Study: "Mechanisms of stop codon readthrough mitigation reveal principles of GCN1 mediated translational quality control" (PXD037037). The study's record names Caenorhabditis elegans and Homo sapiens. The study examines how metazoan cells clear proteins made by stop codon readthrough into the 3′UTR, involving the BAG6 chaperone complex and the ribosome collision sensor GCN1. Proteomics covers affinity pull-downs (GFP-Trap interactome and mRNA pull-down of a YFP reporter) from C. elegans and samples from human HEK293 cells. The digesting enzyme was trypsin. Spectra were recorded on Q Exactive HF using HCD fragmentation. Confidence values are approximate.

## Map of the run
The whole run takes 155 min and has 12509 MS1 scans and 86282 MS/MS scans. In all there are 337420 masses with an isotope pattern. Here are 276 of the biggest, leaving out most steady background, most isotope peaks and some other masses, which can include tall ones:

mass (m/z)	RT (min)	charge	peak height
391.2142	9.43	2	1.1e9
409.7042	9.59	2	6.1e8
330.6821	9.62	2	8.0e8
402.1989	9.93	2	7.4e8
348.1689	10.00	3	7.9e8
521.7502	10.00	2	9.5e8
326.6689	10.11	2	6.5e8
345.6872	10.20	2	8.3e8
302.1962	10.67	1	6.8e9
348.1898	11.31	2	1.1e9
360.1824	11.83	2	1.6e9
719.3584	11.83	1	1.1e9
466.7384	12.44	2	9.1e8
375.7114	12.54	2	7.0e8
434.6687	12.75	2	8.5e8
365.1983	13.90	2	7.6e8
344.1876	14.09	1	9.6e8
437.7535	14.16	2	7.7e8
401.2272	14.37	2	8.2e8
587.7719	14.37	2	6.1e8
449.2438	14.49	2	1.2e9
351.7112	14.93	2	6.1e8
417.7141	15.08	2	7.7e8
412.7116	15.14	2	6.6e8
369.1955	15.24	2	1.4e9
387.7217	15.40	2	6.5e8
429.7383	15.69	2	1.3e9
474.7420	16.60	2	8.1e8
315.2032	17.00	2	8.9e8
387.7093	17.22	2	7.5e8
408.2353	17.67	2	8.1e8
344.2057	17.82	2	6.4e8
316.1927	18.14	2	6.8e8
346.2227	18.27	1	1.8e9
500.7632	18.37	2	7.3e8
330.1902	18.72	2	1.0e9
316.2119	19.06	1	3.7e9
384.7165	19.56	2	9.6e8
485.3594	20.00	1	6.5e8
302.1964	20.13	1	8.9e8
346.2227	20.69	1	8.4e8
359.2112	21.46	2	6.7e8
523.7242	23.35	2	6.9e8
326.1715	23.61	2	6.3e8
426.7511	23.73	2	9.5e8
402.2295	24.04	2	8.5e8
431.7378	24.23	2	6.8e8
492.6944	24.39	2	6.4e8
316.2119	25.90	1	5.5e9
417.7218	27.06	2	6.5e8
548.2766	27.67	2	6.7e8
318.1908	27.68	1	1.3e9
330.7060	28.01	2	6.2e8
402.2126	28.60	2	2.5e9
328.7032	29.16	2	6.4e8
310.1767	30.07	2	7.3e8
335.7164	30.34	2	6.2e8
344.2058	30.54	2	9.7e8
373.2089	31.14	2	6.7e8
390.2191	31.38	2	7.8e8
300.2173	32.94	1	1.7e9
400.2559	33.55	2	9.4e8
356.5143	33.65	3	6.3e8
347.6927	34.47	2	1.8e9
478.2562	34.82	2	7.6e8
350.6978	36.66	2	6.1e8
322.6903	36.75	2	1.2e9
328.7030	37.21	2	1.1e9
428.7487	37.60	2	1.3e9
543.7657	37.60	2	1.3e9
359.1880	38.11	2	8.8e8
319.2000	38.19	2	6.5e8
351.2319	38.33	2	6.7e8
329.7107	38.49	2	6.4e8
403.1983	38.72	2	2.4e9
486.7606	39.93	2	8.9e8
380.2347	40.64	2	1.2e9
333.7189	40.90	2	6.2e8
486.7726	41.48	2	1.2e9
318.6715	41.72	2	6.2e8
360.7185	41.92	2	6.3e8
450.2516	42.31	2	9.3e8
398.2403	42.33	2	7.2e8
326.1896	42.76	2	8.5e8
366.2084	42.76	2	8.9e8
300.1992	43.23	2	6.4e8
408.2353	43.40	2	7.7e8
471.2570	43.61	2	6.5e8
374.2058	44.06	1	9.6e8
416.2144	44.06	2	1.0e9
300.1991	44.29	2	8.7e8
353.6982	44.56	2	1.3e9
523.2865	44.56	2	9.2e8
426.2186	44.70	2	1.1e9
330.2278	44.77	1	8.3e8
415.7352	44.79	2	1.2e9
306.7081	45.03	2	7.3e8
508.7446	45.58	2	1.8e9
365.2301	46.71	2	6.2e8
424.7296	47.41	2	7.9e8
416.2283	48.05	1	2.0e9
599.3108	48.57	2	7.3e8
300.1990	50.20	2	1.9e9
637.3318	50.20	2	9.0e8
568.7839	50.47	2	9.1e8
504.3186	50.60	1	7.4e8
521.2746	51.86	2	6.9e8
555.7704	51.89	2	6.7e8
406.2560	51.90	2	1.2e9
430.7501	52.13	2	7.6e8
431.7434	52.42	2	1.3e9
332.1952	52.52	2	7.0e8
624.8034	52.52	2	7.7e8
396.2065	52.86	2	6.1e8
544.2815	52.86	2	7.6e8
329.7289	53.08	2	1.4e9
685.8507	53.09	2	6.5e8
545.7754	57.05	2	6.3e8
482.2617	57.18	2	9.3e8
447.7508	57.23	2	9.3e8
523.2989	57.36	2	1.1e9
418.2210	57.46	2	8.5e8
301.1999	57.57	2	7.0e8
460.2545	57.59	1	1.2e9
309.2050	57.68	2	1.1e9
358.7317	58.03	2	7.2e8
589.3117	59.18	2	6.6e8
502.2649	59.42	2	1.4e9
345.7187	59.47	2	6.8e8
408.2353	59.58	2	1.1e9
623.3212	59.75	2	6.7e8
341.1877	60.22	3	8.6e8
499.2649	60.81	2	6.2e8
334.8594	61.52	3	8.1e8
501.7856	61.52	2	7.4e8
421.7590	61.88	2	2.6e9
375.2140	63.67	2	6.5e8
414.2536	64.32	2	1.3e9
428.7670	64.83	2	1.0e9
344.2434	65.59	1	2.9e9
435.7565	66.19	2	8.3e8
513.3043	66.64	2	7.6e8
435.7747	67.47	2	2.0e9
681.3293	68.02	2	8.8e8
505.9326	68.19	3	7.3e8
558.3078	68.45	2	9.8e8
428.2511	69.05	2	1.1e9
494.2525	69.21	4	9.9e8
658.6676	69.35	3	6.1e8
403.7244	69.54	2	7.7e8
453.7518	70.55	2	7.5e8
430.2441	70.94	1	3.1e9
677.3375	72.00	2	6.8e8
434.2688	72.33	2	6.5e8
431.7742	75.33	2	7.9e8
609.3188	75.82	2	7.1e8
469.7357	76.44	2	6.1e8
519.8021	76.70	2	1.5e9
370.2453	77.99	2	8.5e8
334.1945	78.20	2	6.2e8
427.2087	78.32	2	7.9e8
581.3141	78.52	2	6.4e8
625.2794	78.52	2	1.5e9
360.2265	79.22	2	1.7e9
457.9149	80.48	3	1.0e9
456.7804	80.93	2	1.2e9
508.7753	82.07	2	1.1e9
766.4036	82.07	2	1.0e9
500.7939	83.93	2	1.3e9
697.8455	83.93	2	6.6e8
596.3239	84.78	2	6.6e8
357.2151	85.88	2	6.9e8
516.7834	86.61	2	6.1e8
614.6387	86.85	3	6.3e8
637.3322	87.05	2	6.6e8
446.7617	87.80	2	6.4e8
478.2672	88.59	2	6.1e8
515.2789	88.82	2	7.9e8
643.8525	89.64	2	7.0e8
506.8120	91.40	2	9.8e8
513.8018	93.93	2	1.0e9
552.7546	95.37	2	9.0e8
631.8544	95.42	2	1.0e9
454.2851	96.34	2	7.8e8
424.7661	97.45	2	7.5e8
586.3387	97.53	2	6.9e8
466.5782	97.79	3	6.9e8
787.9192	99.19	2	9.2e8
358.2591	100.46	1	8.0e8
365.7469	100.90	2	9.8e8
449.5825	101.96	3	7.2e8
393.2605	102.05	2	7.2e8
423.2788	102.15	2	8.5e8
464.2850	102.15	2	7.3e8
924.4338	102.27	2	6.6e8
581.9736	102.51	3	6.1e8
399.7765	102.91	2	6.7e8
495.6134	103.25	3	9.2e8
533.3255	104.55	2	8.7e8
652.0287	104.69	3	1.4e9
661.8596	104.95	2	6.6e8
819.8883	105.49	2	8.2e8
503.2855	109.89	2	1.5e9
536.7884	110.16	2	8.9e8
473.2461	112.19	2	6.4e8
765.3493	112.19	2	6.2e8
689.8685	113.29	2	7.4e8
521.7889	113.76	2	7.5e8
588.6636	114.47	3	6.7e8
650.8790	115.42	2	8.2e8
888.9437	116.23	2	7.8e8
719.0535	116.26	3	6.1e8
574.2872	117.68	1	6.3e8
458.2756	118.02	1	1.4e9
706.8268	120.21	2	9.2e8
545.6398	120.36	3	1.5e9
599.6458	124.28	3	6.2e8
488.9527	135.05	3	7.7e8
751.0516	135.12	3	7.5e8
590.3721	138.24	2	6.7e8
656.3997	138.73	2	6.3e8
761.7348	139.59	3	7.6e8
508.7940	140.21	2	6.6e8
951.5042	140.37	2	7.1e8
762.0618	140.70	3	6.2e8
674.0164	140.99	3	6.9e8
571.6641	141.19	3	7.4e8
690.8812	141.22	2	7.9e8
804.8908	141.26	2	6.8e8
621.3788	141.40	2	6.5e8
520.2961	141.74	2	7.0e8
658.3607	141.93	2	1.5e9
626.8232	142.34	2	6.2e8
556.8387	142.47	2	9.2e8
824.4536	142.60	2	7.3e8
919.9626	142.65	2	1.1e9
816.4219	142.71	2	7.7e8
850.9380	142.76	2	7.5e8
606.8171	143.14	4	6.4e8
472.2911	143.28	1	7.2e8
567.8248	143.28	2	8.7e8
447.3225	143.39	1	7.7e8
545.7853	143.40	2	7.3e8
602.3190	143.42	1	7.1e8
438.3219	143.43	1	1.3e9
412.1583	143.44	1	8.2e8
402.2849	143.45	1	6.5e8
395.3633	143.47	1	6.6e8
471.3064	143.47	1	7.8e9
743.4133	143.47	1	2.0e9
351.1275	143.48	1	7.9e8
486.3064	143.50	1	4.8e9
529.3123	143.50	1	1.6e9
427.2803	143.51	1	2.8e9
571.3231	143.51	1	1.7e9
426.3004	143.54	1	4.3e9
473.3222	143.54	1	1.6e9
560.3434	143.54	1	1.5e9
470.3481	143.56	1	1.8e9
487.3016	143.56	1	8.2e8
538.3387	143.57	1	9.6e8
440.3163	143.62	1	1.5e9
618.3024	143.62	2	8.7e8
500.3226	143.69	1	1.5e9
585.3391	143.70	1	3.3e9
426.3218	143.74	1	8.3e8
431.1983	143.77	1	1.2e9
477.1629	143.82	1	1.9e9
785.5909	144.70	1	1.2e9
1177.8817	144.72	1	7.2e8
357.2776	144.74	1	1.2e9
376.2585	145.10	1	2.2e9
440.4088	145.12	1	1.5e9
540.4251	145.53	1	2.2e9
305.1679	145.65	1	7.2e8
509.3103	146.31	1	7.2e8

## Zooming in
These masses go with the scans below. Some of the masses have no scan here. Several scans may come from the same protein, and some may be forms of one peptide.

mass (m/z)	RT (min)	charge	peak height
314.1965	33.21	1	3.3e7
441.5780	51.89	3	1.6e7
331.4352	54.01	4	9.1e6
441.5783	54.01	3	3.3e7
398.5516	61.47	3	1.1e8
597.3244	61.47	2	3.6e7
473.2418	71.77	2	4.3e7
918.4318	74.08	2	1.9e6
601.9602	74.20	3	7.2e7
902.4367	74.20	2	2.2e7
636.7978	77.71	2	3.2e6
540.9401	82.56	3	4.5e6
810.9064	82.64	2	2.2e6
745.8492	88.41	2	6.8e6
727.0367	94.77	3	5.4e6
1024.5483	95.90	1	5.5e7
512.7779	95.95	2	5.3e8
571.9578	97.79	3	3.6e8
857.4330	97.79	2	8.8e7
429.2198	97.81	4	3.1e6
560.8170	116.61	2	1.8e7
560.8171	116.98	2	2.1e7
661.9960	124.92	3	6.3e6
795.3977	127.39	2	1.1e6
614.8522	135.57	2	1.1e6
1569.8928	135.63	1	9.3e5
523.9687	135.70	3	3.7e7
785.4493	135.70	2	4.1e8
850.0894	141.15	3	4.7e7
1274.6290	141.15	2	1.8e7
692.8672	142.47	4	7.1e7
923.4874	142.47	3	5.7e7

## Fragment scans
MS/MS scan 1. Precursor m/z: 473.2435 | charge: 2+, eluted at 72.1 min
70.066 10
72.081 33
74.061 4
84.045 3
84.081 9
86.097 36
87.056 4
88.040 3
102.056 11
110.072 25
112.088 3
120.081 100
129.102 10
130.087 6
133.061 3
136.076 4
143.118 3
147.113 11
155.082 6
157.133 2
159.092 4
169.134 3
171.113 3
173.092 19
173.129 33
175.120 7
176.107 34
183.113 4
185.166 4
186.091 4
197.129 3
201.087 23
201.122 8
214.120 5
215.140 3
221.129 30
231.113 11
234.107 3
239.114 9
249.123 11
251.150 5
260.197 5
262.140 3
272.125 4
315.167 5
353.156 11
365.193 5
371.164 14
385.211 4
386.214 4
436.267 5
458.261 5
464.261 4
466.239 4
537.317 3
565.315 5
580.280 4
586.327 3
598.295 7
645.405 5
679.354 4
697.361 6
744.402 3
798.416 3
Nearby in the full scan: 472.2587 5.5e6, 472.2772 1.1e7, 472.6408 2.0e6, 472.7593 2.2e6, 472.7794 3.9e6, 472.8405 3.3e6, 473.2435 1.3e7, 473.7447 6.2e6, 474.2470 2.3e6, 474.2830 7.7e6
Possible sequences: {"FTVNLHTN": "confident, 99%"}
Protein: 32 kDa GBP (lec-2, Q20684)
Assigned peaks:
  72.081 Imm-V
  74.061 Imm-T
  86.097 Imm-L/I
  87.056 Imm-N
  110.072 Imm-H
  120.081 Imm-F
  133.061 y1
  173.129 int. TV-CO
  183.113 int. TV-H2O
  201.122 int. TV
  214.120 int. VN
  221.129 a2
  231.113 b2-H2O
  234.107 y2
  239.114 int. HT
  249.123 b2
  251.150 int. LH
  315.167 int. TVN
  353.156 y3-H2O
  365.193 int. NLH
  371.164 y3
  464.261 int. VNLH
  466.239 y4-H2O
  580.280 y5-H2O
  598.295 y5
  679.354 y6-H2O
  697.361 y6
  798.416 y7

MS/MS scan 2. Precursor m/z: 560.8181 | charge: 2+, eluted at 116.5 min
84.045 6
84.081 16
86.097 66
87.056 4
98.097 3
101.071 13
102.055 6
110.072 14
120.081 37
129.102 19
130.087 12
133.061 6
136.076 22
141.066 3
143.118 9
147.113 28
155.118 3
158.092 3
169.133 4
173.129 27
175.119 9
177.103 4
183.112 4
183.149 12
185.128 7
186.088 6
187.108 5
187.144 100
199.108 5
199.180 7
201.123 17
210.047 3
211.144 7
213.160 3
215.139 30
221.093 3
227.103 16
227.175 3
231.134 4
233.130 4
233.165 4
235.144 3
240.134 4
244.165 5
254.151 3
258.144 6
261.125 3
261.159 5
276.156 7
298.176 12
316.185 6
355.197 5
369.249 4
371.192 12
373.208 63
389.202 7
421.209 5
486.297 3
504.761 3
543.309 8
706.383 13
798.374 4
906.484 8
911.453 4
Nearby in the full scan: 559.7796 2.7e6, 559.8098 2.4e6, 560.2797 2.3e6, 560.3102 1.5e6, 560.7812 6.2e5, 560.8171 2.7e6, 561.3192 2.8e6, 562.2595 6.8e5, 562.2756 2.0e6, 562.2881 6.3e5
Possible sequences: unknown

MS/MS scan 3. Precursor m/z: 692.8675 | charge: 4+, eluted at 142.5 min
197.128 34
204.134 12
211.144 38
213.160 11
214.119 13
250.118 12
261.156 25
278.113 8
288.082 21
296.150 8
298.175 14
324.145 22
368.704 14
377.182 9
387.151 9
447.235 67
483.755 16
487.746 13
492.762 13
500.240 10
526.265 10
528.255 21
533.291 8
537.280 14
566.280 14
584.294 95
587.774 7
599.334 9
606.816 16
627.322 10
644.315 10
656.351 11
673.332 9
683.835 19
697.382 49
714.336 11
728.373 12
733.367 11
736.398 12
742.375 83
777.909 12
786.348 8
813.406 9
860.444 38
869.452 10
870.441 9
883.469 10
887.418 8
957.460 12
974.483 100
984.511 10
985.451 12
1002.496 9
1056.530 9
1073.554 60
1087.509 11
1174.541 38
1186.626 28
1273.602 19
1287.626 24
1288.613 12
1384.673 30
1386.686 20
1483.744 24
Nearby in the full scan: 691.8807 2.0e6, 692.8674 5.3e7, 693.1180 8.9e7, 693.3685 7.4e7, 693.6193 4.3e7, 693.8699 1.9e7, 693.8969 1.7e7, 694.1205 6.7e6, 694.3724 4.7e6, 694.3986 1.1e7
Possible sequences: {"VPLSSITHFTIDGDVLVNYIHWGGK": "confident, 99%"}
Protein: 32 kDa GBP (lec-2, Q20684)
Assigned peaks:
  197.128 b2
  204.134 y2
  211.144 int. PL
  213.160 int. VL
  214.119 int. VN
  250.118 int. NY-CO
  261.156 y3
  278.113 int. NY
  288.082 int. DGD
  296.150 int. HW-CO
  298.175 int. PLS
  324.145 int. HW
  377.182 int. VNY
  387.151 int. DGDV
  447.235 y4
  487.746 y8^2+
  528.255 int. NYIH
  533.291 b10-H2O^2+
  537.280 y9^2+
  584.294 y5
  656.351 b12^2+
  697.382 y6
  733.367 b14-H2O^2+
  742.375 b14^2+
  860.444 y7
  957.460 y8-NH3
  974.483 y8
  1056.530 y9-NH3
  1073.554 y9
  1186.626 y10
  1483.744 b14

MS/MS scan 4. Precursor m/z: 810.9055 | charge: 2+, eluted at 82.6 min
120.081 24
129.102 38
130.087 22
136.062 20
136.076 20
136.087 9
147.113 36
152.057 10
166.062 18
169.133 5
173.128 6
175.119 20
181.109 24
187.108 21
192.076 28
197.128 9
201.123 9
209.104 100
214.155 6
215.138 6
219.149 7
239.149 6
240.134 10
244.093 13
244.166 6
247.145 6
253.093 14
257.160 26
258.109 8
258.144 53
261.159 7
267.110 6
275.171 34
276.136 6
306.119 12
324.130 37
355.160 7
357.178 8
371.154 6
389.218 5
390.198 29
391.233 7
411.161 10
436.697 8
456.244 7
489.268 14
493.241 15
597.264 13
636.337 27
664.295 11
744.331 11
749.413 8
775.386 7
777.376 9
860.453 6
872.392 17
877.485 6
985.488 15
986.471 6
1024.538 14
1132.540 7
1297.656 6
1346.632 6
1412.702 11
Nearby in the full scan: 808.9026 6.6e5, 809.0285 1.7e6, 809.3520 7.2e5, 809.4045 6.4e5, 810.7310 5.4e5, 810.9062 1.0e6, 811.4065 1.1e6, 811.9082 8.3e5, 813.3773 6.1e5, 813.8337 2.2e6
Possible sequences: {"AHDSK[Carboxymethyl]FQIFVDQK": "likely, 75%"}
Protein: 32 kDa GBP (lec-2, Q20684), if the peptide is right
Assigned peaks:
  120.081 Imm-F
  129.102 y1-H2O
  130.087 y1-NH3
  147.113 y1
  181.109 a2
  209.104 b2
  219.149 int. FV-CO
  244.093 int. DQ
  247.145 int. FV
  253.093 int. HD
  257.160 y2-H2O
  258.144 y2-NH3
  261.159 int. IF
  275.171 y2
  276.136 int. FQ
  306.119 b3-H2O
  324.130 b3
  389.218 int. FQI
  390.198 y3
  411.161 b4
  436.697 b7^2+
  489.268 y4
  493.241 b8^2+
  597.264 b5
  636.337 y5
  744.331 b6
  749.413 y6
  775.386 y12^2+
  860.453 y7-NH3
  872.392 b7
  877.485 y7
  1024.538 y8
  1132.540 b9
  1346.632 b11
  1412.702 y11

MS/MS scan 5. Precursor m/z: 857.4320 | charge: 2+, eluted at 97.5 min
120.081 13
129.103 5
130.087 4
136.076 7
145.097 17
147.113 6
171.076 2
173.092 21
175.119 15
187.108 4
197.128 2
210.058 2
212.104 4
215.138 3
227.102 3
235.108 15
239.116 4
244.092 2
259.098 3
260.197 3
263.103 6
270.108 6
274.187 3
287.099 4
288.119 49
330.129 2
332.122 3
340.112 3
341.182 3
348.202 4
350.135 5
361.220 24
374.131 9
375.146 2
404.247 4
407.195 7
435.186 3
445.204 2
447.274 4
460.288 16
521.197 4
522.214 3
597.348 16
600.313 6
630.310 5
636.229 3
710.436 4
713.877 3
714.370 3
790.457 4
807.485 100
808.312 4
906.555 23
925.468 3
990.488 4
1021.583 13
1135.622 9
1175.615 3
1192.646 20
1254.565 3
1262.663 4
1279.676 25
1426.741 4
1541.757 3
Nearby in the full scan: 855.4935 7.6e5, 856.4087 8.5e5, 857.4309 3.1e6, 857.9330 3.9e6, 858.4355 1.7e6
Possible sequences: {"TADFSGNDVPLHVSVR": "confident, 99%"}
Protein: 32 kDa GBP (lec-2, Q20684)
Assigned peaks:
  120.081 Imm-F
  145.097 a2
  173.092 b2
  175.119 y1
  187.108 int. VS
  197.128 int. VP
  235.108 int. FS
  263.103 int. DF
  270.108 b3-H2O
  274.187 y2
  287.099 int. GND
  288.119 b3
  332.122 int. DFS-H2O
  348.202 int. PLH
  350.135 int. DFS
  361.220 y3
  374.131 int. SGND
  407.195 a4
  435.186 b4
  447.274 int. VPLH
  460.288 y4
  522.214 b5
  597.348 y5
  710.436 y6
  713.877 y13^2+
  790.457 y7-NH3
  807.485 y7
  808.312 b8
  906.555 y8
  1021.583 y9
  1135.622 y10
  1175.615 y11-NH3
  1192.646 y11
  1254.565 b12
  1279.676 y12
  1426.741 y13

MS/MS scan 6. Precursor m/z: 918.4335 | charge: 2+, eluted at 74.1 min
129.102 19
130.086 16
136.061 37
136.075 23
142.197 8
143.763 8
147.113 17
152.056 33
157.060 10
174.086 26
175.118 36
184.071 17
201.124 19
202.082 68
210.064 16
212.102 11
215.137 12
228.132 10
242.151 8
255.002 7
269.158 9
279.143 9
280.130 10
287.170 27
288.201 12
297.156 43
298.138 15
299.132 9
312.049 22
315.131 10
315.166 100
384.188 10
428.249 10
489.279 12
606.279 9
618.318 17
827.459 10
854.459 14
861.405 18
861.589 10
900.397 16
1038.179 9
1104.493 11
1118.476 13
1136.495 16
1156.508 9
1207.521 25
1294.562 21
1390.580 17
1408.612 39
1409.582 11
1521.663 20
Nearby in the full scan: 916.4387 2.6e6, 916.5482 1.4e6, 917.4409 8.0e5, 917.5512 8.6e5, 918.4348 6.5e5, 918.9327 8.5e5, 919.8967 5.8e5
Possible sequences: {"NSLINSAW[Dioxidation]GNEEREGK": "probable, 85%"}
Protein: 32 kDa GBP (lec-2, Q20684)
Assigned peaks:
  129.102 y1-H2O
  130.086 y1-NH3
  147.113 y1
  174.086 a2
  184.071 b2-H2O
  201.124 int. SL
  202.082 b2
  287.170 a3
  297.156 b3-H2O
  298.138 b3-NH3
  315.166 b3
  428.249 b4
  489.279 y4
  618.318 y5
  861.405 y7
  1118.476 y9-H2O
  1136.495 y9
  1207.521 y10
  1294.562 y11
  1390.580 y12-H2O
  1408.612 y12

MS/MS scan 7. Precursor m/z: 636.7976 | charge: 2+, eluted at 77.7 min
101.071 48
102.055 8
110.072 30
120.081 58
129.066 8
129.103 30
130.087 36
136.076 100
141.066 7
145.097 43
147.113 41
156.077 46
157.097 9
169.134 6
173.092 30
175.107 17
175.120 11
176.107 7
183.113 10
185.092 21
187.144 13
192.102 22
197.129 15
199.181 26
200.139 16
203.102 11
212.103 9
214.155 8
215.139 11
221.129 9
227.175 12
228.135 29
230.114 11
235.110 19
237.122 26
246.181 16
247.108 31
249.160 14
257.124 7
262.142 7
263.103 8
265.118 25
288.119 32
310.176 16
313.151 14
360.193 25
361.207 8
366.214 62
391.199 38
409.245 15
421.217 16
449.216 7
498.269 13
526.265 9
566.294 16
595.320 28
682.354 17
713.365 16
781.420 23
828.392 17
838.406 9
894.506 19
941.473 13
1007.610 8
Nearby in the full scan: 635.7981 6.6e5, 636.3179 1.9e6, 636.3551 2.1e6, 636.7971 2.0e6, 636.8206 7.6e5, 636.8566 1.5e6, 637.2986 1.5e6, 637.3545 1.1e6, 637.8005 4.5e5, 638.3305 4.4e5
Against scan 5, this peptide measures about 441.27 Da lighter. The peaks in common include that scan's b2 and b3. Shifted by that mass: scan 5's y5 to 156.077 (y1 here), y7 to 366.214 (y3 here), y12 to 838.406 (y8 here).
Possible sequences: {"TADFSGNDVPLH": "possible, 55%"}
Protein: 32 kDa GBP (lec-2, Q20684), if the peptide is right
Assigned peaks:
  110.072 Imm-H
  120.081 Imm-F
  145.097 a2
  156.077 y1
  173.092 b2
  288.119 b3
  366.214 y3
  838.406 y8

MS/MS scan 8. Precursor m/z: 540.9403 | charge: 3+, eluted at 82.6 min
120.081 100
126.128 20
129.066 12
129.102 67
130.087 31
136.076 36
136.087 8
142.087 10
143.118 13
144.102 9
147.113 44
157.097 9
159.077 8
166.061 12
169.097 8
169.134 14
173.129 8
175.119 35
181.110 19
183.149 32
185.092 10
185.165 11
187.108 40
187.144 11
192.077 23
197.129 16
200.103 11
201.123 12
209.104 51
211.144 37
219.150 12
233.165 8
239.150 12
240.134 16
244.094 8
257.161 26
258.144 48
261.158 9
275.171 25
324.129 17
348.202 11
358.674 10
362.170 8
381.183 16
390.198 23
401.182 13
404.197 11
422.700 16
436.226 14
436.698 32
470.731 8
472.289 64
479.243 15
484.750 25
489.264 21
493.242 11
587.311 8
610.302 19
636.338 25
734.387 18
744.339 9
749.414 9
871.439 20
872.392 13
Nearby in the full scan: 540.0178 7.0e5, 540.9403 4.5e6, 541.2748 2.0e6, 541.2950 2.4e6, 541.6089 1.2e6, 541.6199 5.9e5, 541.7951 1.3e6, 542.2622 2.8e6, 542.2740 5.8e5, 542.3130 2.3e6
Possible sequences: {"AHDSK[Carboxymethyl]FQIFVDQK": "likely, 70%"}
Protein: 32 kDa GBP (lec-2, Q20684), if the peptide is right
Assigned peaks:
  120.081 Imm-F
  129.102 y1-H2O
  130.087 y1-NH3
  147.113 y1
  181.110 a2
  209.104 b2
  257.161 y2-H2O
  258.144 y2-NH3
  275.171 y2
  324.129 b3
  362.170 int. FVD
  390.198 y3
  436.698 b7^2+
  489.264 y4
  493.242 b8^2+
  636.338 y5
  744.339 b6
  749.414 y6
  872.392 b7

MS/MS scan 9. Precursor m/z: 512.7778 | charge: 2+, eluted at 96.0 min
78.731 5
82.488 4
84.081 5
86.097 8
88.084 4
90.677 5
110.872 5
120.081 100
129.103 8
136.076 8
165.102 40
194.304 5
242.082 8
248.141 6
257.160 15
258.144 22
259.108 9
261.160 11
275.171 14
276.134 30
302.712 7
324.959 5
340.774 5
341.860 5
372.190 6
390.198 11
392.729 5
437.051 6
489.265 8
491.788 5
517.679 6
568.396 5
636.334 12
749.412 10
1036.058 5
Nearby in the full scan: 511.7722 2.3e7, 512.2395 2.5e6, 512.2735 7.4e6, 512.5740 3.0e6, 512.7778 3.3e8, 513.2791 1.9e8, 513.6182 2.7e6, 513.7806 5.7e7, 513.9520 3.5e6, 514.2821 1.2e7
Possible sequences: {"FQIFVDQK": "confident, 99%"}
Protein: 32 kDa GBP (lec-2, Q20684)
Assigned peaks:
  84.081 Imm-K-NH3
  86.097 Imm-L/I
  120.081 Imm-F
  129.103 y1-H2O
  248.141 a2
  257.160 y2-H2O
  258.144 y2-NH3
  259.108 b2-NH3
  261.160 int. IF
  275.171 y2
  276.134 b2
  372.190 b3-NH3
  390.198 y3
  489.265 y4
  636.334 y5
  749.412 y6

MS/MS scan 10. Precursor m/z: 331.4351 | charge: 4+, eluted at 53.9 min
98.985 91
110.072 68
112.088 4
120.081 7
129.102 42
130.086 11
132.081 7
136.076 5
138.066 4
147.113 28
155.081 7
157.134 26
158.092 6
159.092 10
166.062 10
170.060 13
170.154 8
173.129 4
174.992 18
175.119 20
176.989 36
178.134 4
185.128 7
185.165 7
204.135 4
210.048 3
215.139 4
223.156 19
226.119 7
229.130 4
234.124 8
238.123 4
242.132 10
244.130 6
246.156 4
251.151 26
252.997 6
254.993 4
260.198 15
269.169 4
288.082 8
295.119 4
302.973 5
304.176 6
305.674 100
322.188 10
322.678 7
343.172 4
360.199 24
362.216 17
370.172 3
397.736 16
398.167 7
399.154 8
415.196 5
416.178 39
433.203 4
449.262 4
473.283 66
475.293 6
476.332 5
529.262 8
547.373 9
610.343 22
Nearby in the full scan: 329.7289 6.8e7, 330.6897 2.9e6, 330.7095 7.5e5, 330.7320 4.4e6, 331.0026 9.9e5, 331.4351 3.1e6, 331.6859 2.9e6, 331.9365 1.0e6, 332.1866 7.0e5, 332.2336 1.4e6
Possible sequences: {"KN[Deamidated]GDIALHLNAR": "confident, 98%"}
Protein: 32 kDa GBP (lec-2, Q20684)
Assigned peaks:
  110.072 Imm-H
  112.088 Imm-R-NH3
  157.134 int. IA-CO
  158.092 y1-NH3
  175.119 y1
  185.128 int. IA
  223.156 int. LH-CO
  226.119 b2-H2O
  229.130 y2-NH3
  244.130 b2
  246.156 y2
  251.151 int. LH
  288.082 int. N[Deamidated]GD
  305.674 y5^2+
  322.188 int. ALH
  343.172 y3-NH3
  360.199 y3
  362.216 y6^2+
  397.736 y7^2+
  398.167 b4-H2O
  399.154 b4-NH3
  416.178 b4
  473.283 y4
  529.262 b5
  610.343 y5

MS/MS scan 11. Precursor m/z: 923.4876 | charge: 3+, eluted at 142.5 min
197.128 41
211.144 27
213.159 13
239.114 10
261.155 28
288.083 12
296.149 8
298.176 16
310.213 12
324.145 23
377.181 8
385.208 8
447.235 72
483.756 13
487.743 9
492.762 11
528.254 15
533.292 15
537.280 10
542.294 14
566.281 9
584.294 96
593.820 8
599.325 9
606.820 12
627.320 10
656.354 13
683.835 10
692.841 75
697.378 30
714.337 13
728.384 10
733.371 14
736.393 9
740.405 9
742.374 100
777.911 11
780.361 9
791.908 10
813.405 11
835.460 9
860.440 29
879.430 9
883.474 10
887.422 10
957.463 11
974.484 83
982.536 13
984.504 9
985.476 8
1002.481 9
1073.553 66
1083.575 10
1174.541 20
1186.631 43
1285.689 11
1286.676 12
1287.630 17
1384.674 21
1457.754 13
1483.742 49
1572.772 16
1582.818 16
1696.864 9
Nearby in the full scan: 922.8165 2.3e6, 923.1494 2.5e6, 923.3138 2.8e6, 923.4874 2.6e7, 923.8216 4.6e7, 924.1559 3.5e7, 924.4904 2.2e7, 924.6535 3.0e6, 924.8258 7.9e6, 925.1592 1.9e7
The same neutral mass as scan 3, at another charge and at about the same time. Shared peaks include scan 3's y5, y6, y7, y8, y8^2+, y9, y9^2+ and y10.
Possible sequences: {"VPLSSITHFTIDGDVLVNYIHWGGK": "confident, 99%"}
Protein: 32 kDa GBP (lec-2, Q20684)
Assigned peaks:
  197.128 b2
  211.144 int. PL
  213.159 int. VL
  239.114 int. TH
  261.155 y3
  288.083 int. DGD
  296.149 int. HW-CO
  298.176 int. PLS
  310.213 b3
  324.145 int. HW
  377.181 int. VNY
  385.208 int. PLSS
  447.235 y4
  487.743 y8^2+
  528.254 int. NYIH
  533.292 b10-H2O^2+
  537.280 y9^2+
  542.294 b10^2+
  584.294 y5
  593.820 y10^2+
  656.354 b12^2+
  697.378 y6
  733.371 b14-H2O^2+
  742.374 b14^2+
  791.908 b15^2+
  835.460 b8
  860.440 y7
  957.463 y8-NH3
  974.484 y8
  982.536 b9
  1073.553 y9
  1083.575 b10
  1186.631 y10
  1457.754 y13
  1483.742 b14
  1572.772 y14
  1582.818 b15

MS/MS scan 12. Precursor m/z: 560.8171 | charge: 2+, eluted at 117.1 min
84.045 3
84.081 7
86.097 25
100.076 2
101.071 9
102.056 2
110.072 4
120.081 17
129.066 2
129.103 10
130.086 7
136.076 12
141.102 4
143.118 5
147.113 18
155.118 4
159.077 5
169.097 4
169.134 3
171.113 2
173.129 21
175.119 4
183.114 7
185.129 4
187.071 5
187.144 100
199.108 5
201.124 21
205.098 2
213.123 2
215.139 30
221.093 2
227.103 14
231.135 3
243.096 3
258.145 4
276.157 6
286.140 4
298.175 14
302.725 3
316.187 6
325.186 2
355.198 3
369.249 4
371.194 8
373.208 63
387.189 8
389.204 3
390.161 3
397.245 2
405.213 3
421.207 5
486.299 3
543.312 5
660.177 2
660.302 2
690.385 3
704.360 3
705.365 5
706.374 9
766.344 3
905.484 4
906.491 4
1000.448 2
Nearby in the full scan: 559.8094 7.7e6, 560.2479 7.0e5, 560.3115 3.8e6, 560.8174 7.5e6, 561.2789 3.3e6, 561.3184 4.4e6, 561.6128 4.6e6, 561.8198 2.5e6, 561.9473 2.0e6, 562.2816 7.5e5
Possible sequences: no reliable match

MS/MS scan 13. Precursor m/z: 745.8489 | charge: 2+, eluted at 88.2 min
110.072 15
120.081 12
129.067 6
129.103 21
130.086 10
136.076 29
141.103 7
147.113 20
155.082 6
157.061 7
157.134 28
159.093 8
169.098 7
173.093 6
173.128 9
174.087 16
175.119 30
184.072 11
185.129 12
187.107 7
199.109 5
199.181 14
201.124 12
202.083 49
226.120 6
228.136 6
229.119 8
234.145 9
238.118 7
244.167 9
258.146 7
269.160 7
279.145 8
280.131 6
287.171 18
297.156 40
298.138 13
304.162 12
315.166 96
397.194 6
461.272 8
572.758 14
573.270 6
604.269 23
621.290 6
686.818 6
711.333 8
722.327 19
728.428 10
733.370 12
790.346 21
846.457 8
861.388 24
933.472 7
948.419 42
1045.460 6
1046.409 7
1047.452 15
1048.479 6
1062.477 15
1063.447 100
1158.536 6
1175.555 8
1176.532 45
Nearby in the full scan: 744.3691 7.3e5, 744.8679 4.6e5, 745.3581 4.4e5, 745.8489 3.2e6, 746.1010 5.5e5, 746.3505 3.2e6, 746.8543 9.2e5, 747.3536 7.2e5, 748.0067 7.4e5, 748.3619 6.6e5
Against scan 6, this peptide measures about 345.17 Da lighter. The peaks in common include that scan's b2 and b3. Shifted by that mass: scan 6's y12 to 1063.447 (y9 here).
Possible sequences: {"NSLIN[Deamidated]SAWGNEER": "confident, 99%"}
Protein: 32 kDa GBP (lec-2, Q20684)
Assigned peaks:
  159.093 Imm-W
  173.128 int. SL-CO
  174.087 a2
  175.119 y1
  184.072 b2-H2O
  201.124 int. SL
  202.083 b2
  229.119 int. IN[Deamidated]
  287.171 a3
  297.156 b3-H2O
  298.138 b3-NH3
  304.162 y2
  315.166 b3
  604.269 y5
  790.346 y6
  861.388 y7
  948.419 y8
  1063.447 y9
  1176.532 y10

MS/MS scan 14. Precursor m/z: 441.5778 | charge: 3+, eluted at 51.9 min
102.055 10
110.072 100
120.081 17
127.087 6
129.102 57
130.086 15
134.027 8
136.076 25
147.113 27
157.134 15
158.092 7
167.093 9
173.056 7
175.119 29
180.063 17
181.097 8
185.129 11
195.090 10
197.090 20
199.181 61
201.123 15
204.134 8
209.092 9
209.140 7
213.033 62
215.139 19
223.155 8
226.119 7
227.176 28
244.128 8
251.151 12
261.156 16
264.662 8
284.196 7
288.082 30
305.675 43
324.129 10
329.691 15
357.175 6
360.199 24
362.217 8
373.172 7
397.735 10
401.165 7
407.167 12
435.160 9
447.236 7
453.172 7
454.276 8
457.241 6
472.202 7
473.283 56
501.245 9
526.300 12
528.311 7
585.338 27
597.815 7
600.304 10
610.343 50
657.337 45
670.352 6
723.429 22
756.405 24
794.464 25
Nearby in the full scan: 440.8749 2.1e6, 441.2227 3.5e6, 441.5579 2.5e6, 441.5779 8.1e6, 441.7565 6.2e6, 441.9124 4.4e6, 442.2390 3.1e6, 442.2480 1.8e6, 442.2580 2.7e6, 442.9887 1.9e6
The same neutral mass as scan 10, in a different charge state, but 2 min earlier. Shared peaks include that scan's b2, y1, y3, y4, y5, y5^2+, y6^2+ and y7^2+.
Possible sequences: {"KN[Deamidated]GDIALHLNAR": "confident, 98%"}
Protein: 32 kDa GBP (lec-2, Q20684)
Assigned peaks:
  110.072 Imm-H
  158.092 y1-NH3
  175.119 y1
  226.119 b2-H2O
  244.128 b2
  288.082 int. N[Deamidated]GD
  305.675 y5^2+
  357.175 int. GDIA
  360.199 y3
  362.217 y6^2+
  397.735 y7^2+
  401.165 int. N[Deamidated]GDI
  454.276 y8^2+
  473.283 y4
  597.815 y11^2+
  600.304 b6
  610.343 y5
  723.429 y6
  794.464 y7

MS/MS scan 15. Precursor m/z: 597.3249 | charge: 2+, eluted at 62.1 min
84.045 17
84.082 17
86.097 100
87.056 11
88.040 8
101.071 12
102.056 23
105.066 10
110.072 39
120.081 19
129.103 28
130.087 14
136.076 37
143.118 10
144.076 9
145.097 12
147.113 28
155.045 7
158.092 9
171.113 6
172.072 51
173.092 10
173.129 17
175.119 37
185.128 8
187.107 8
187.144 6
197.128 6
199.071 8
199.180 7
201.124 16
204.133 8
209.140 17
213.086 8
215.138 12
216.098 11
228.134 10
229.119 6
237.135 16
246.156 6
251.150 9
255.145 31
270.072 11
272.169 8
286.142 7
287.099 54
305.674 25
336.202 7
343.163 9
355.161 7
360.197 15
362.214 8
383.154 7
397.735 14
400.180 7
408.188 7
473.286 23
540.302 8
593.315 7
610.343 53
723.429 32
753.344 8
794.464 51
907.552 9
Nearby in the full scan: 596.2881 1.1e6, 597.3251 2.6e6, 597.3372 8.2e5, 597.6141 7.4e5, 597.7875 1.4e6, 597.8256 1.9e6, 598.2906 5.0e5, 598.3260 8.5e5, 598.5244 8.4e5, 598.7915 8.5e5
Compared with scan 10, the neutral mass is about 129.08 Da lighter. Shared peaks include that scan's y1, y2, y3, y4, y5, y5^2+, y6^2+ and y7^2+. Shifted by that mass: scan 10's b4 to 287.099 (b3 here), b5 to 400.180 (b4 here).
Possible sequences: {"NGDIALHLNAR": "confident, 99%"}
Protein: 32 kDa GBP (lec-2, Q20684)
Assigned peaks:
  86.097 Imm-L/I
  87.056 a1
  88.040 Imm-D
  110.072 Imm-H
  144.076 a2
  155.045 b2-NH3
  158.092 y1-NH3
  172.072 b2
  175.119 y1
  185.128 int. IA
  201.124 int. DI-CO
  228.134 int. LN
  229.119 int. DI
  246.156 y2
  251.150 int. LH
  270.072 b3-NH3
  286.142 int. GDI
  287.099 b3
  305.674 y5^2+
  360.197 y3
  362.214 y6^2+
  383.154 b4-NH3
  397.735 y7^2+
  400.180 b4
  473.286 y4
  540.302 y10^2+
  593.315 y5-NH3
  610.343 y5
  723.429 y6
  794.464 y7
  907.552 y8

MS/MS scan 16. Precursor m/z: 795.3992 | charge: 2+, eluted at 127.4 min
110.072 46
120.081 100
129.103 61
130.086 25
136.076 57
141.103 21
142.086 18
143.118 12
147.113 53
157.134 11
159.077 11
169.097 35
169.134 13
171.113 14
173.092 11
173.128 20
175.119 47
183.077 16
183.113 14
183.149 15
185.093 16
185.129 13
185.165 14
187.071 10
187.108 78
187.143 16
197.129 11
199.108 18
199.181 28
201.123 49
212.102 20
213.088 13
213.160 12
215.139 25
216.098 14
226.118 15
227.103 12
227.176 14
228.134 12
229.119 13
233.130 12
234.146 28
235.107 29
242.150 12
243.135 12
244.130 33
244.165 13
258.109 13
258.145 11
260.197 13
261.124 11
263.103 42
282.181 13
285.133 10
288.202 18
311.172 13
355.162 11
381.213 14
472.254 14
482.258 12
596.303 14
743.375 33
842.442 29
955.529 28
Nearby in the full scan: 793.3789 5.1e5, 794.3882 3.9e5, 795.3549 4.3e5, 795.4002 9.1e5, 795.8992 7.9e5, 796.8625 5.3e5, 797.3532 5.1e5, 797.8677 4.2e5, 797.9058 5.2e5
Possible sequences: {"FDEGK[Carboxymethyl]LVFNTFSK": "likely, 70%"}
Protein: 32 kDa GBP (lec-2, Q20684), if the peptide is right
Assigned peaks:
  120.081 Imm-F
  129.103 y1-H2O
  130.086 y1-NH3
  147.113 y1
  234.146 y2
  235.107 a2
  263.103 b2
  381.213 y3
  482.258 y4
  596.303 y5
  743.375 y6
  842.442 y7
  955.529 y8

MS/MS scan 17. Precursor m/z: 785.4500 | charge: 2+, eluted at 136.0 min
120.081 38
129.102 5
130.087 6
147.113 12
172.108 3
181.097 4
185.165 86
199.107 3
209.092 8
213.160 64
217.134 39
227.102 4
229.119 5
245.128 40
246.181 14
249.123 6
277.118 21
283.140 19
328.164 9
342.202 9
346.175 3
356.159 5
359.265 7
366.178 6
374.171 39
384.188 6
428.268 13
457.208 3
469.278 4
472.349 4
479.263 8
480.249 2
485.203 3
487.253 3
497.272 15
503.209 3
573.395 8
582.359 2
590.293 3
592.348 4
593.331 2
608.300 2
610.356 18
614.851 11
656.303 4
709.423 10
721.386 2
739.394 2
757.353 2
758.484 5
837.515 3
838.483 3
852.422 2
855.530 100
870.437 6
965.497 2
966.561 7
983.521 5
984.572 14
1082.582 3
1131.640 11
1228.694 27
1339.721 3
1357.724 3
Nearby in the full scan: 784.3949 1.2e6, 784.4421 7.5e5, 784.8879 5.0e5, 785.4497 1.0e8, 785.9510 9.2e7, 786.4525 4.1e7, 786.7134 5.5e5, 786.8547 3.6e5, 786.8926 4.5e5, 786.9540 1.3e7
Possible sequences: {"LVEPFEPGQTLIVK": "confident, 99%"}
Protein: 32 kDa GBP (lec-2, Q20684)
Assigned peaks:
  120.081 Imm-F
  129.102 y1-H2O
  130.087 y1-NH3
  147.113 y1
  185.165 a2
  199.107 int. EP-CO
  209.092 int. EP-H2O
  213.160 b2
  217.134 int. PF-CO
  227.102 int. EP
  229.119 int. VE
  245.128 int. PF
  246.181 y2
  249.123 int. FE-CO
  277.118 int. FE
  283.140 int. PGQ
  342.202 b3
  356.159 int. EPF-H2O
  359.265 y3
  374.171 int. EPF
  384.188 int. PGQT
  428.268 y8^2+
  472.349 y4
  497.272 int. PGQTL
  573.395 y5
  610.356 int. PGQTLI
  614.851 y11^2+
  656.303 int. PFEPGQ
  758.484 y7
  837.515 y8-H2O
  855.530 y8
  966.561 y9-H2O
  984.572 y9
  1131.640 y10
  1228.694 y11
  1339.721 y12-H2O
  1357.724 y12

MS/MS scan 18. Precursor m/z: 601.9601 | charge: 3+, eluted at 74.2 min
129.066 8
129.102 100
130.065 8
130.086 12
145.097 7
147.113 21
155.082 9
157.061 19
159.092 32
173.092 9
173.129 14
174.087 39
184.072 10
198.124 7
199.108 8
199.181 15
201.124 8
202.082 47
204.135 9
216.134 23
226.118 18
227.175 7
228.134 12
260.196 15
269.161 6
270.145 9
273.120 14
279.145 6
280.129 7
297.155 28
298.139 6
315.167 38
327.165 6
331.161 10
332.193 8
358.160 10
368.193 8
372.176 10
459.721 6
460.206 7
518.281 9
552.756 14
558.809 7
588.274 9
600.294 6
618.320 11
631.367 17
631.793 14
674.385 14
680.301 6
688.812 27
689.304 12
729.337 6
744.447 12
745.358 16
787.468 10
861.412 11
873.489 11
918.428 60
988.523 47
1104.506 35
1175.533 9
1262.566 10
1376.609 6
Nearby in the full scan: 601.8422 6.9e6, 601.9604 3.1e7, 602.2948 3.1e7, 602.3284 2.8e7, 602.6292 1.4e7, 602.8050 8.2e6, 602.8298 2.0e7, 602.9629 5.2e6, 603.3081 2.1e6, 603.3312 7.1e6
Against scan 6, this peptide measures about 31.99 Da lighter. Shared peaks include scan 6's b2, b3, y1, y5 and y7. Moved by the same mass: scan 6's y9 to 1104.506, y10 to 1175.533, y11 to 1262.566, y12 to 1376.609.
Possible sequences: {"NSLINSAWGNEEREGK": "confident, 99%"}
Protein: 32 kDa GBP (lec-2, Q20684)
Assigned peaks:
  129.102 y1-H2O
  130.086 y1-NH3
  147.113 y1
  159.092 Imm-W
  173.129 int. SL-CO
  174.087 a2
  184.072 b2-H2O
  199.181 int. LI-CO
  201.124 int. SL
  202.082 b2
  204.135 y2
  227.175 int. LI
  228.134 int. IN
  273.120 int. NSA
  297.155 b3-H2O
  298.139 b3-NH3
  315.167 b3
  459.721 y8^2+
  552.756 y9^2+
  588.274 y10^2+
  618.320 y5
  631.793 y11^2+
  680.301 y12-NH3^2+
  688.812 y12^2+
  745.358 y13^2+
  861.412 y7
  918.428 y8
  1104.506 y9
  1175.533 y10
  1262.566 y11
  1376.609 y12

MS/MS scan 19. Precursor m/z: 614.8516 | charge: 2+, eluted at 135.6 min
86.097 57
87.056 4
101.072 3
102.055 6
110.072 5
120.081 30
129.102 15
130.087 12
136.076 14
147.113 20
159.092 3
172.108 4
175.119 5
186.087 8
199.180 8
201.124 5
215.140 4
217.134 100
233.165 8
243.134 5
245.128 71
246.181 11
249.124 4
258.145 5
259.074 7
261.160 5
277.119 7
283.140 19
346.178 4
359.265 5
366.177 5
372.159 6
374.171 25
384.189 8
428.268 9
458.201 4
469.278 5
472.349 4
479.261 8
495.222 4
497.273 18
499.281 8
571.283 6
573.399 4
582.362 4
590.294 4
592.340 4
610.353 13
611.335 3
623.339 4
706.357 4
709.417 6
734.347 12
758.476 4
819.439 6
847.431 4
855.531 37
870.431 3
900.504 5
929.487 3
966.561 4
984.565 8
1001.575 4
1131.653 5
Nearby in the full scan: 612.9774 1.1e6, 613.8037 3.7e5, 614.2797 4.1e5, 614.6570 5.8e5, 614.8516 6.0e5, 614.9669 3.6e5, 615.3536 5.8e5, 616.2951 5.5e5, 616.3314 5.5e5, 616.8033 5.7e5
Relative to scan 17, the neutral mass is about 341.20 Da lighter. Shared peaks include scan 17's y2, y3, y4, y5, y7, y8, y8^2+ and y9.
Possible sequences: {"PFEPGQTLIVK": "confident, 99%"}
Protein: 32 kDa GBP (lec-2, Q20684)
Assigned peaks:
  86.097 Imm-L/I
  101.072 Imm-Q
  102.055 Imm-E
  120.081 Imm-F
  129.102 y1-H2O
  130.087 y1-NH3
  147.113 y1
  186.087 int. GQ
  215.140 int. TL
  217.134 a2
  245.128 b2
  246.181 y2
  249.124 int. FE-CO
  277.119 int. FE
  283.140 int. PGQ
  346.178 a3
  359.265 y3
  374.171 b3
  384.189 int. PGQT
  428.268 y8^2+
  472.349 y4
  497.273 int. PGQTL
  573.399 y5
  610.353 int. PGQTLI
  758.476 y7
  855.531 y8
  870.431 b8
  966.561 y9-H2O
  984.565 y9

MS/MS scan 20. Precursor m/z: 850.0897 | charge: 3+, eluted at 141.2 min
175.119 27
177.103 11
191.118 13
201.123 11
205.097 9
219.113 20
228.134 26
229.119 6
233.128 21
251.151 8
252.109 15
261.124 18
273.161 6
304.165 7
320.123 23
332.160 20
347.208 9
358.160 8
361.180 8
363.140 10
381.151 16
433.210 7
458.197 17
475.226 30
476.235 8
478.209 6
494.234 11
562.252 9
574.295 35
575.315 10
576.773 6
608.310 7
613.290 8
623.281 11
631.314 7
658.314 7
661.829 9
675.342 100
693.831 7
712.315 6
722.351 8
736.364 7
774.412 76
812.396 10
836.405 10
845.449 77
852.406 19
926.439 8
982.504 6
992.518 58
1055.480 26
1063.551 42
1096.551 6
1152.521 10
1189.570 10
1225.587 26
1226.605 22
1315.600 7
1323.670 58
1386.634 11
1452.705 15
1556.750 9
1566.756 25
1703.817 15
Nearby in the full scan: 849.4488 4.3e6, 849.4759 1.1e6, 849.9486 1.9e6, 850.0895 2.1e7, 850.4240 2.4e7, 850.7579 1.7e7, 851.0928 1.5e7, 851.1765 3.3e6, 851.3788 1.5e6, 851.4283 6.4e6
Possible sequences: {"AVGFDLEIHNEPYAFAVTVNGER": "confident, 99%"}
Protein: 32 kDa GBP (lec-2, Q20684)
Assigned peaks:
  175.119 y1
  177.103 int. GF-CO
  191.118 int. AF-CO
  201.123 int. VT
  205.097 int. GF
  219.113 int. AF
  228.134 b3
  229.119 int. DL
  233.128 int. PY-CO
  251.151 int. IH
  252.109 int. HN
  261.124 int. PY
  304.165 y2
  320.123 int. GFD
  332.160 int. PYA
  358.160 int. DLE
  361.180 y3
  363.140 int. HNE-H2O
  381.151 int. HNE
  433.210 int. GFDL
  458.197 y4-NH3
  475.226 y4
  478.209 int. HNEP
  494.234 int. EIHN
  574.295 y5
  613.290 b11^2+
  658.314 y6-NH3
  661.829 b12^2+
  675.342 y6
  774.412 y7
  845.449 b8
  852.406 b15^2+
  982.504 b9
  992.518 y9
  1063.551 y10
  1096.551 b10
  1189.570 y21^2+
  1225.587 b11
  1226.605 y11
  1323.670 y12
  1452.705 y13
  1556.750 b14
  1566.756 y14
  1703.817 b15

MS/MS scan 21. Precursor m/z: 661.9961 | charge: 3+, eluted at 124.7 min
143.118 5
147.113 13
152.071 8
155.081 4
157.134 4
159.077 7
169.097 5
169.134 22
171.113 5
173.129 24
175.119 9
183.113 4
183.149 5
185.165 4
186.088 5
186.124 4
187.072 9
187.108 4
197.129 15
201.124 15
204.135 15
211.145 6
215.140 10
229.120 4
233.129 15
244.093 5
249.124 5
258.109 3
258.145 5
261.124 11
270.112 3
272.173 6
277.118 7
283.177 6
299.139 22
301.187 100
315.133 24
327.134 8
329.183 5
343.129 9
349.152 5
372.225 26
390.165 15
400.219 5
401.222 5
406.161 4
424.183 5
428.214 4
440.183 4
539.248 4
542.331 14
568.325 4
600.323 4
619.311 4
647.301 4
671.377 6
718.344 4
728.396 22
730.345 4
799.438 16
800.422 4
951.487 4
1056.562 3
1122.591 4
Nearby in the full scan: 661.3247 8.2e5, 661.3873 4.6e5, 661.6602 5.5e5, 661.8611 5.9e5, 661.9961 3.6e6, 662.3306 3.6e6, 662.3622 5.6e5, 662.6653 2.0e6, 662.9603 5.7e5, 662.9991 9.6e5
Possible sequences: {"YYP[Oxidation]VPYESGLAGEGLAPGK": "likely, 65%"}
Protein: 32 kDa GBP (lec-2, Q20684), if the peptide is right
Assigned peaks:
  143.118 int. GL-CO
  147.113 y1
  155.081 int. PG
  159.077 int. GE-CO
  169.097 int. AP
  169.134 int. VP-CO
  171.113 int. GL
  186.124 y2-H2O
  187.072 int. GE
  187.108 y2-NH3
  197.129 int. VP
  204.135 y2
  233.129 int. PY-CO
  244.093 int. GEG
  249.124 int. YP[Oxidation]-CO
  258.109 int. AGE
  258.145 int. SGL
  261.124 int. PY
  277.118 int. YP[Oxidation]
  283.177 y3-H2O
  299.139 a2
  301.187 y3
  315.133 int. AGEG
  327.134 b2
  329.183 int. SGLA
  372.225 y4
  390.165 int. PYE
  400.219 y9^2+
  440.183 b3
  539.248 b4
  542.331 y6
  647.301 int. PYESGL
  671.377 y7
  728.396 y8
  799.438 y9
  1056.562 y12

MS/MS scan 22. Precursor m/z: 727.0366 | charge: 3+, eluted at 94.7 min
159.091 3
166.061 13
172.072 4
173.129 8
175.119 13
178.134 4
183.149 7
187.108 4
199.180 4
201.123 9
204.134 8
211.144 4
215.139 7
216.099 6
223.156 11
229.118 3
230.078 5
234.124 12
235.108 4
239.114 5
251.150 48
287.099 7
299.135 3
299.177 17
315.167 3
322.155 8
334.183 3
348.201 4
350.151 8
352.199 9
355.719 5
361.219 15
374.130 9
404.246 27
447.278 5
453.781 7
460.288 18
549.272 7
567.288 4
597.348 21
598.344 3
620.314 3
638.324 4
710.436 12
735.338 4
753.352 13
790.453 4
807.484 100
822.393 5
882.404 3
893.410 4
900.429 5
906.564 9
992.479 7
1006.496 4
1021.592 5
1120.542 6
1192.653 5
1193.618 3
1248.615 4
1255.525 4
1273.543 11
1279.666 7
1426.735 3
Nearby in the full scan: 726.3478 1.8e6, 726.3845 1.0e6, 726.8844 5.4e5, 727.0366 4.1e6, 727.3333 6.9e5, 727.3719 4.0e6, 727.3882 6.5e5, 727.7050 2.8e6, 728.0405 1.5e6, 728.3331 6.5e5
Relative to scan 5, this peptide measures about 465.24 Da heavier. Shared peaks include that scan's y5, y6, y7, y8, y9, y11, y12 and y13. Shifted by that mass: scan 5's b2 to 638.324 (b6 here), b3 to 753.352 (b7 here), b4 to 900.429 (b8 here), b8 to 1273.543 (b12 here).
Possible sequences: {"LHTNTADFSGNDVPLHVSVR": "confident, 99%"}
Protein: 32 kDa GBP (lec-2, Q20684)
Assigned peaks:
  172.072 int. GN
  175.119 y1
  183.149 int. PL-CO
  187.108 int. VS
  211.144 int. PL
  216.099 int. TN
  223.156 a2
  230.078 int. ND
  235.108 int. FS
  239.114 int. HT
  251.150 b2
  287.099 int. GND
  299.177 y5^2+
  334.183 b3-H2O
  348.201 int. PLH
  352.199 b3
  355.719 y6^2+
  361.219 y3
  374.130 int. SGND
  404.246 y7^2+
  453.781 y8^2+
  460.288 y4
  549.272 b5-H2O
  567.288 b5
  597.348 y5
  620.314 b6-H2O
  638.324 b6
  710.436 y6
  735.338 b14^2+
  753.352 b7
  790.453 y7-NH3
  807.484 y7
  882.404 b8-H2O
  900.429 b8
  906.564 y8
  1021.592 y9
  1192.653 y11
  1255.525 b12-H2O
  1273.543 b12
  1279.666 y12
  1426.735 y13

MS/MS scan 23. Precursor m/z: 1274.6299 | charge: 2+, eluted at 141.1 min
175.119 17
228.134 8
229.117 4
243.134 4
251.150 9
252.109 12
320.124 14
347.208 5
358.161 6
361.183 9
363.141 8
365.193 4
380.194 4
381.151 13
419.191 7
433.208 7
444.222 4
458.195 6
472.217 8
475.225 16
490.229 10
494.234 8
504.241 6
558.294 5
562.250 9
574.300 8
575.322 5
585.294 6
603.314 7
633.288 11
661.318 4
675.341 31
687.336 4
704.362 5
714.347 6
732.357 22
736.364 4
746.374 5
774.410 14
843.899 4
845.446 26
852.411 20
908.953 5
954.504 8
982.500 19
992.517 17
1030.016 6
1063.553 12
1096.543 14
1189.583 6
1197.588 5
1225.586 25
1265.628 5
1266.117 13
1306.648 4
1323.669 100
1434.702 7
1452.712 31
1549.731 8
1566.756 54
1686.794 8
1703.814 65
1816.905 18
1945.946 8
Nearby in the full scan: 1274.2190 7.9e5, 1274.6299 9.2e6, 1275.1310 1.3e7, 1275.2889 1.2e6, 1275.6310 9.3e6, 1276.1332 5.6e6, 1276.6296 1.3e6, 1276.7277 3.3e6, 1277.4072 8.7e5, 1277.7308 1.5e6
Same neutral mass as scan 20, at another charge and at about the same time. The peaks in common include that scan's y6, y7, y9, y10, y12, y13, y14 and y21^2+.
Possible sequences: {"AVGFDLEIHNEPYAFAVTVNGER": "confident, 99%"}
Protein: 32 kDa GBP (lec-2, Q20684)
Assigned peaks:
  175.119 y1
  228.134 b3
  229.117 int. DL
  243.134 int. LE
  251.150 int. IH
  252.109 int. HN
  320.124 int. GFD
  358.161 int. DLE
  361.183 y3
  363.141 int. HNE-H2O
  365.193 int. IHN
  380.194 int. EIH
  381.151 int. HNE
  419.191 int. VGFD
  433.208 int. GFDL
  458.195 y4-NH3
  472.217 b5-H2O
  475.225 y4
  490.229 b5
  494.234 int. EIHN
  574.300 y5
  575.322 a6
  603.314 b6
  675.341 y6
  704.362 a7
  714.347 b7-H2O
  732.357 b7
  774.410 y7
  843.899 b15-NH3^2+
  845.446 b8
  852.411 b15^2+
  908.953 y16^2+
  954.504 a9
  982.500 b9
  992.517 y9
  1030.016 y18^2+
  1063.553 y10
  1096.543 b10
  1189.583 y21^2+
  1197.588 a11
  1225.586 b11
  1265.628 parent-H2O^2+
  1266.117 parent-NH3^2+
  1306.648 y12-NH3
  1323.669 y12
  1434.702 y13-H2O
  1452.712 y13
  1549.731 y14-NH3
  1566.756 y14
  1686.794 b15-NH3
  1703.814 b15
  1816.905 y16
  1945.946 y17

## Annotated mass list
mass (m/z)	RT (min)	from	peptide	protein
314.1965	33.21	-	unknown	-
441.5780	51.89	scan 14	KN[Deamidated]GDIALHLNAR	lec-2
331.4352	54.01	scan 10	KN[Deamidated]GDIALHLNAR	lec-2
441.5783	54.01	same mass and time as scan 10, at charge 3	KN[Deamidated]GDIALHLNAR	lec-2
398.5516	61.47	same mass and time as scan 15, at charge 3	NGDIALHLNAR	lec-2
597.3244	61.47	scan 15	NGDIALHLNAR	lec-2
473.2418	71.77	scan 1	FTVNLHTN	lec-2
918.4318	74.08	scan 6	NSLINSAW[Dioxidation]GNEEREGK	lec-2
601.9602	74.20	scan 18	NSLINSAWGNEEREGK	lec-2
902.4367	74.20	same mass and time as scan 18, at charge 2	NSLINSAWGNEEREGK	lec-2
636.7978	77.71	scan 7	TADFSGNDVPLH (uncertain)	lec-2, if the peptide is right
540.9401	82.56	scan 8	AHDSK[Carboxymethyl]FQIFVDQK (uncertain)	lec-2, if the peptide is right
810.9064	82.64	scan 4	AHDSK[Carboxymethyl]FQIFVDQK (uncertain)	lec-2, if the peptide is right
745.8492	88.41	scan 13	NSLIN[Deamidated]SAWGNEER	lec-2
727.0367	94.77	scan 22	LHTNTADFSGNDVPLHVSVR	lec-2
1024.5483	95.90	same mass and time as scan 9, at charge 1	FQIFVDQK	lec-2
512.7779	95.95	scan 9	FQIFVDQK	lec-2
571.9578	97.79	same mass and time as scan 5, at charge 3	TADFSGNDVPLHVSVR	lec-2
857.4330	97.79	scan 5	TADFSGNDVPLHVSVR	lec-2
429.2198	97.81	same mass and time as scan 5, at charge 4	TADFSGNDVPLHVSVR	lec-2
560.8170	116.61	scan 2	unknown	-
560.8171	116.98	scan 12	unknown	-
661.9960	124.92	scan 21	YYP[Oxidation]VPYESGLAGEGLAPGK (uncertain)	lec-2, if the peptide is right
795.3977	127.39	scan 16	FDEGK[Carboxymethyl]LVFNTFSK (uncertain)	lec-2, if the peptide is right
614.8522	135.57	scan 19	PFEPGQTLIVK	lec-2
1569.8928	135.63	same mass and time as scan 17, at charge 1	LVEPFEPGQTLIVK	lec-2
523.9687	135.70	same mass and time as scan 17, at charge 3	LVEPFEPGQTLIVK	lec-2
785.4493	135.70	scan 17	LVEPFEPGQTLIVK	lec-2
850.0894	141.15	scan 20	AVGFDLEIHNEPYAFAVTVNGER	lec-2
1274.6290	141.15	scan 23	AVGFDLEIHNEPYAFAVTVNGER	lec-2
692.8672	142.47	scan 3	VPLSSITHFTIDGDVLVNYIHWGGK	lec-2
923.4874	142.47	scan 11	VPLSSITHFTIDGDVLVNYIHWGGK	lec-2

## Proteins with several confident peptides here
- Scans 1, 3, 5, 6, 9, 10, 11, 13, 14, 15, 17, 18, 19, 20, 22 and 23: 12 peptides of 32 kDa GBP (lec-2, Q20684). These scans cover residues 982-995, 1005-1028, 1071-1078, 1087-1111, 1152-1163, 1172-1187 and 1193-1215 of its 1245 residues. Scans 4, 7, 8, 16 and 21 may belong here too.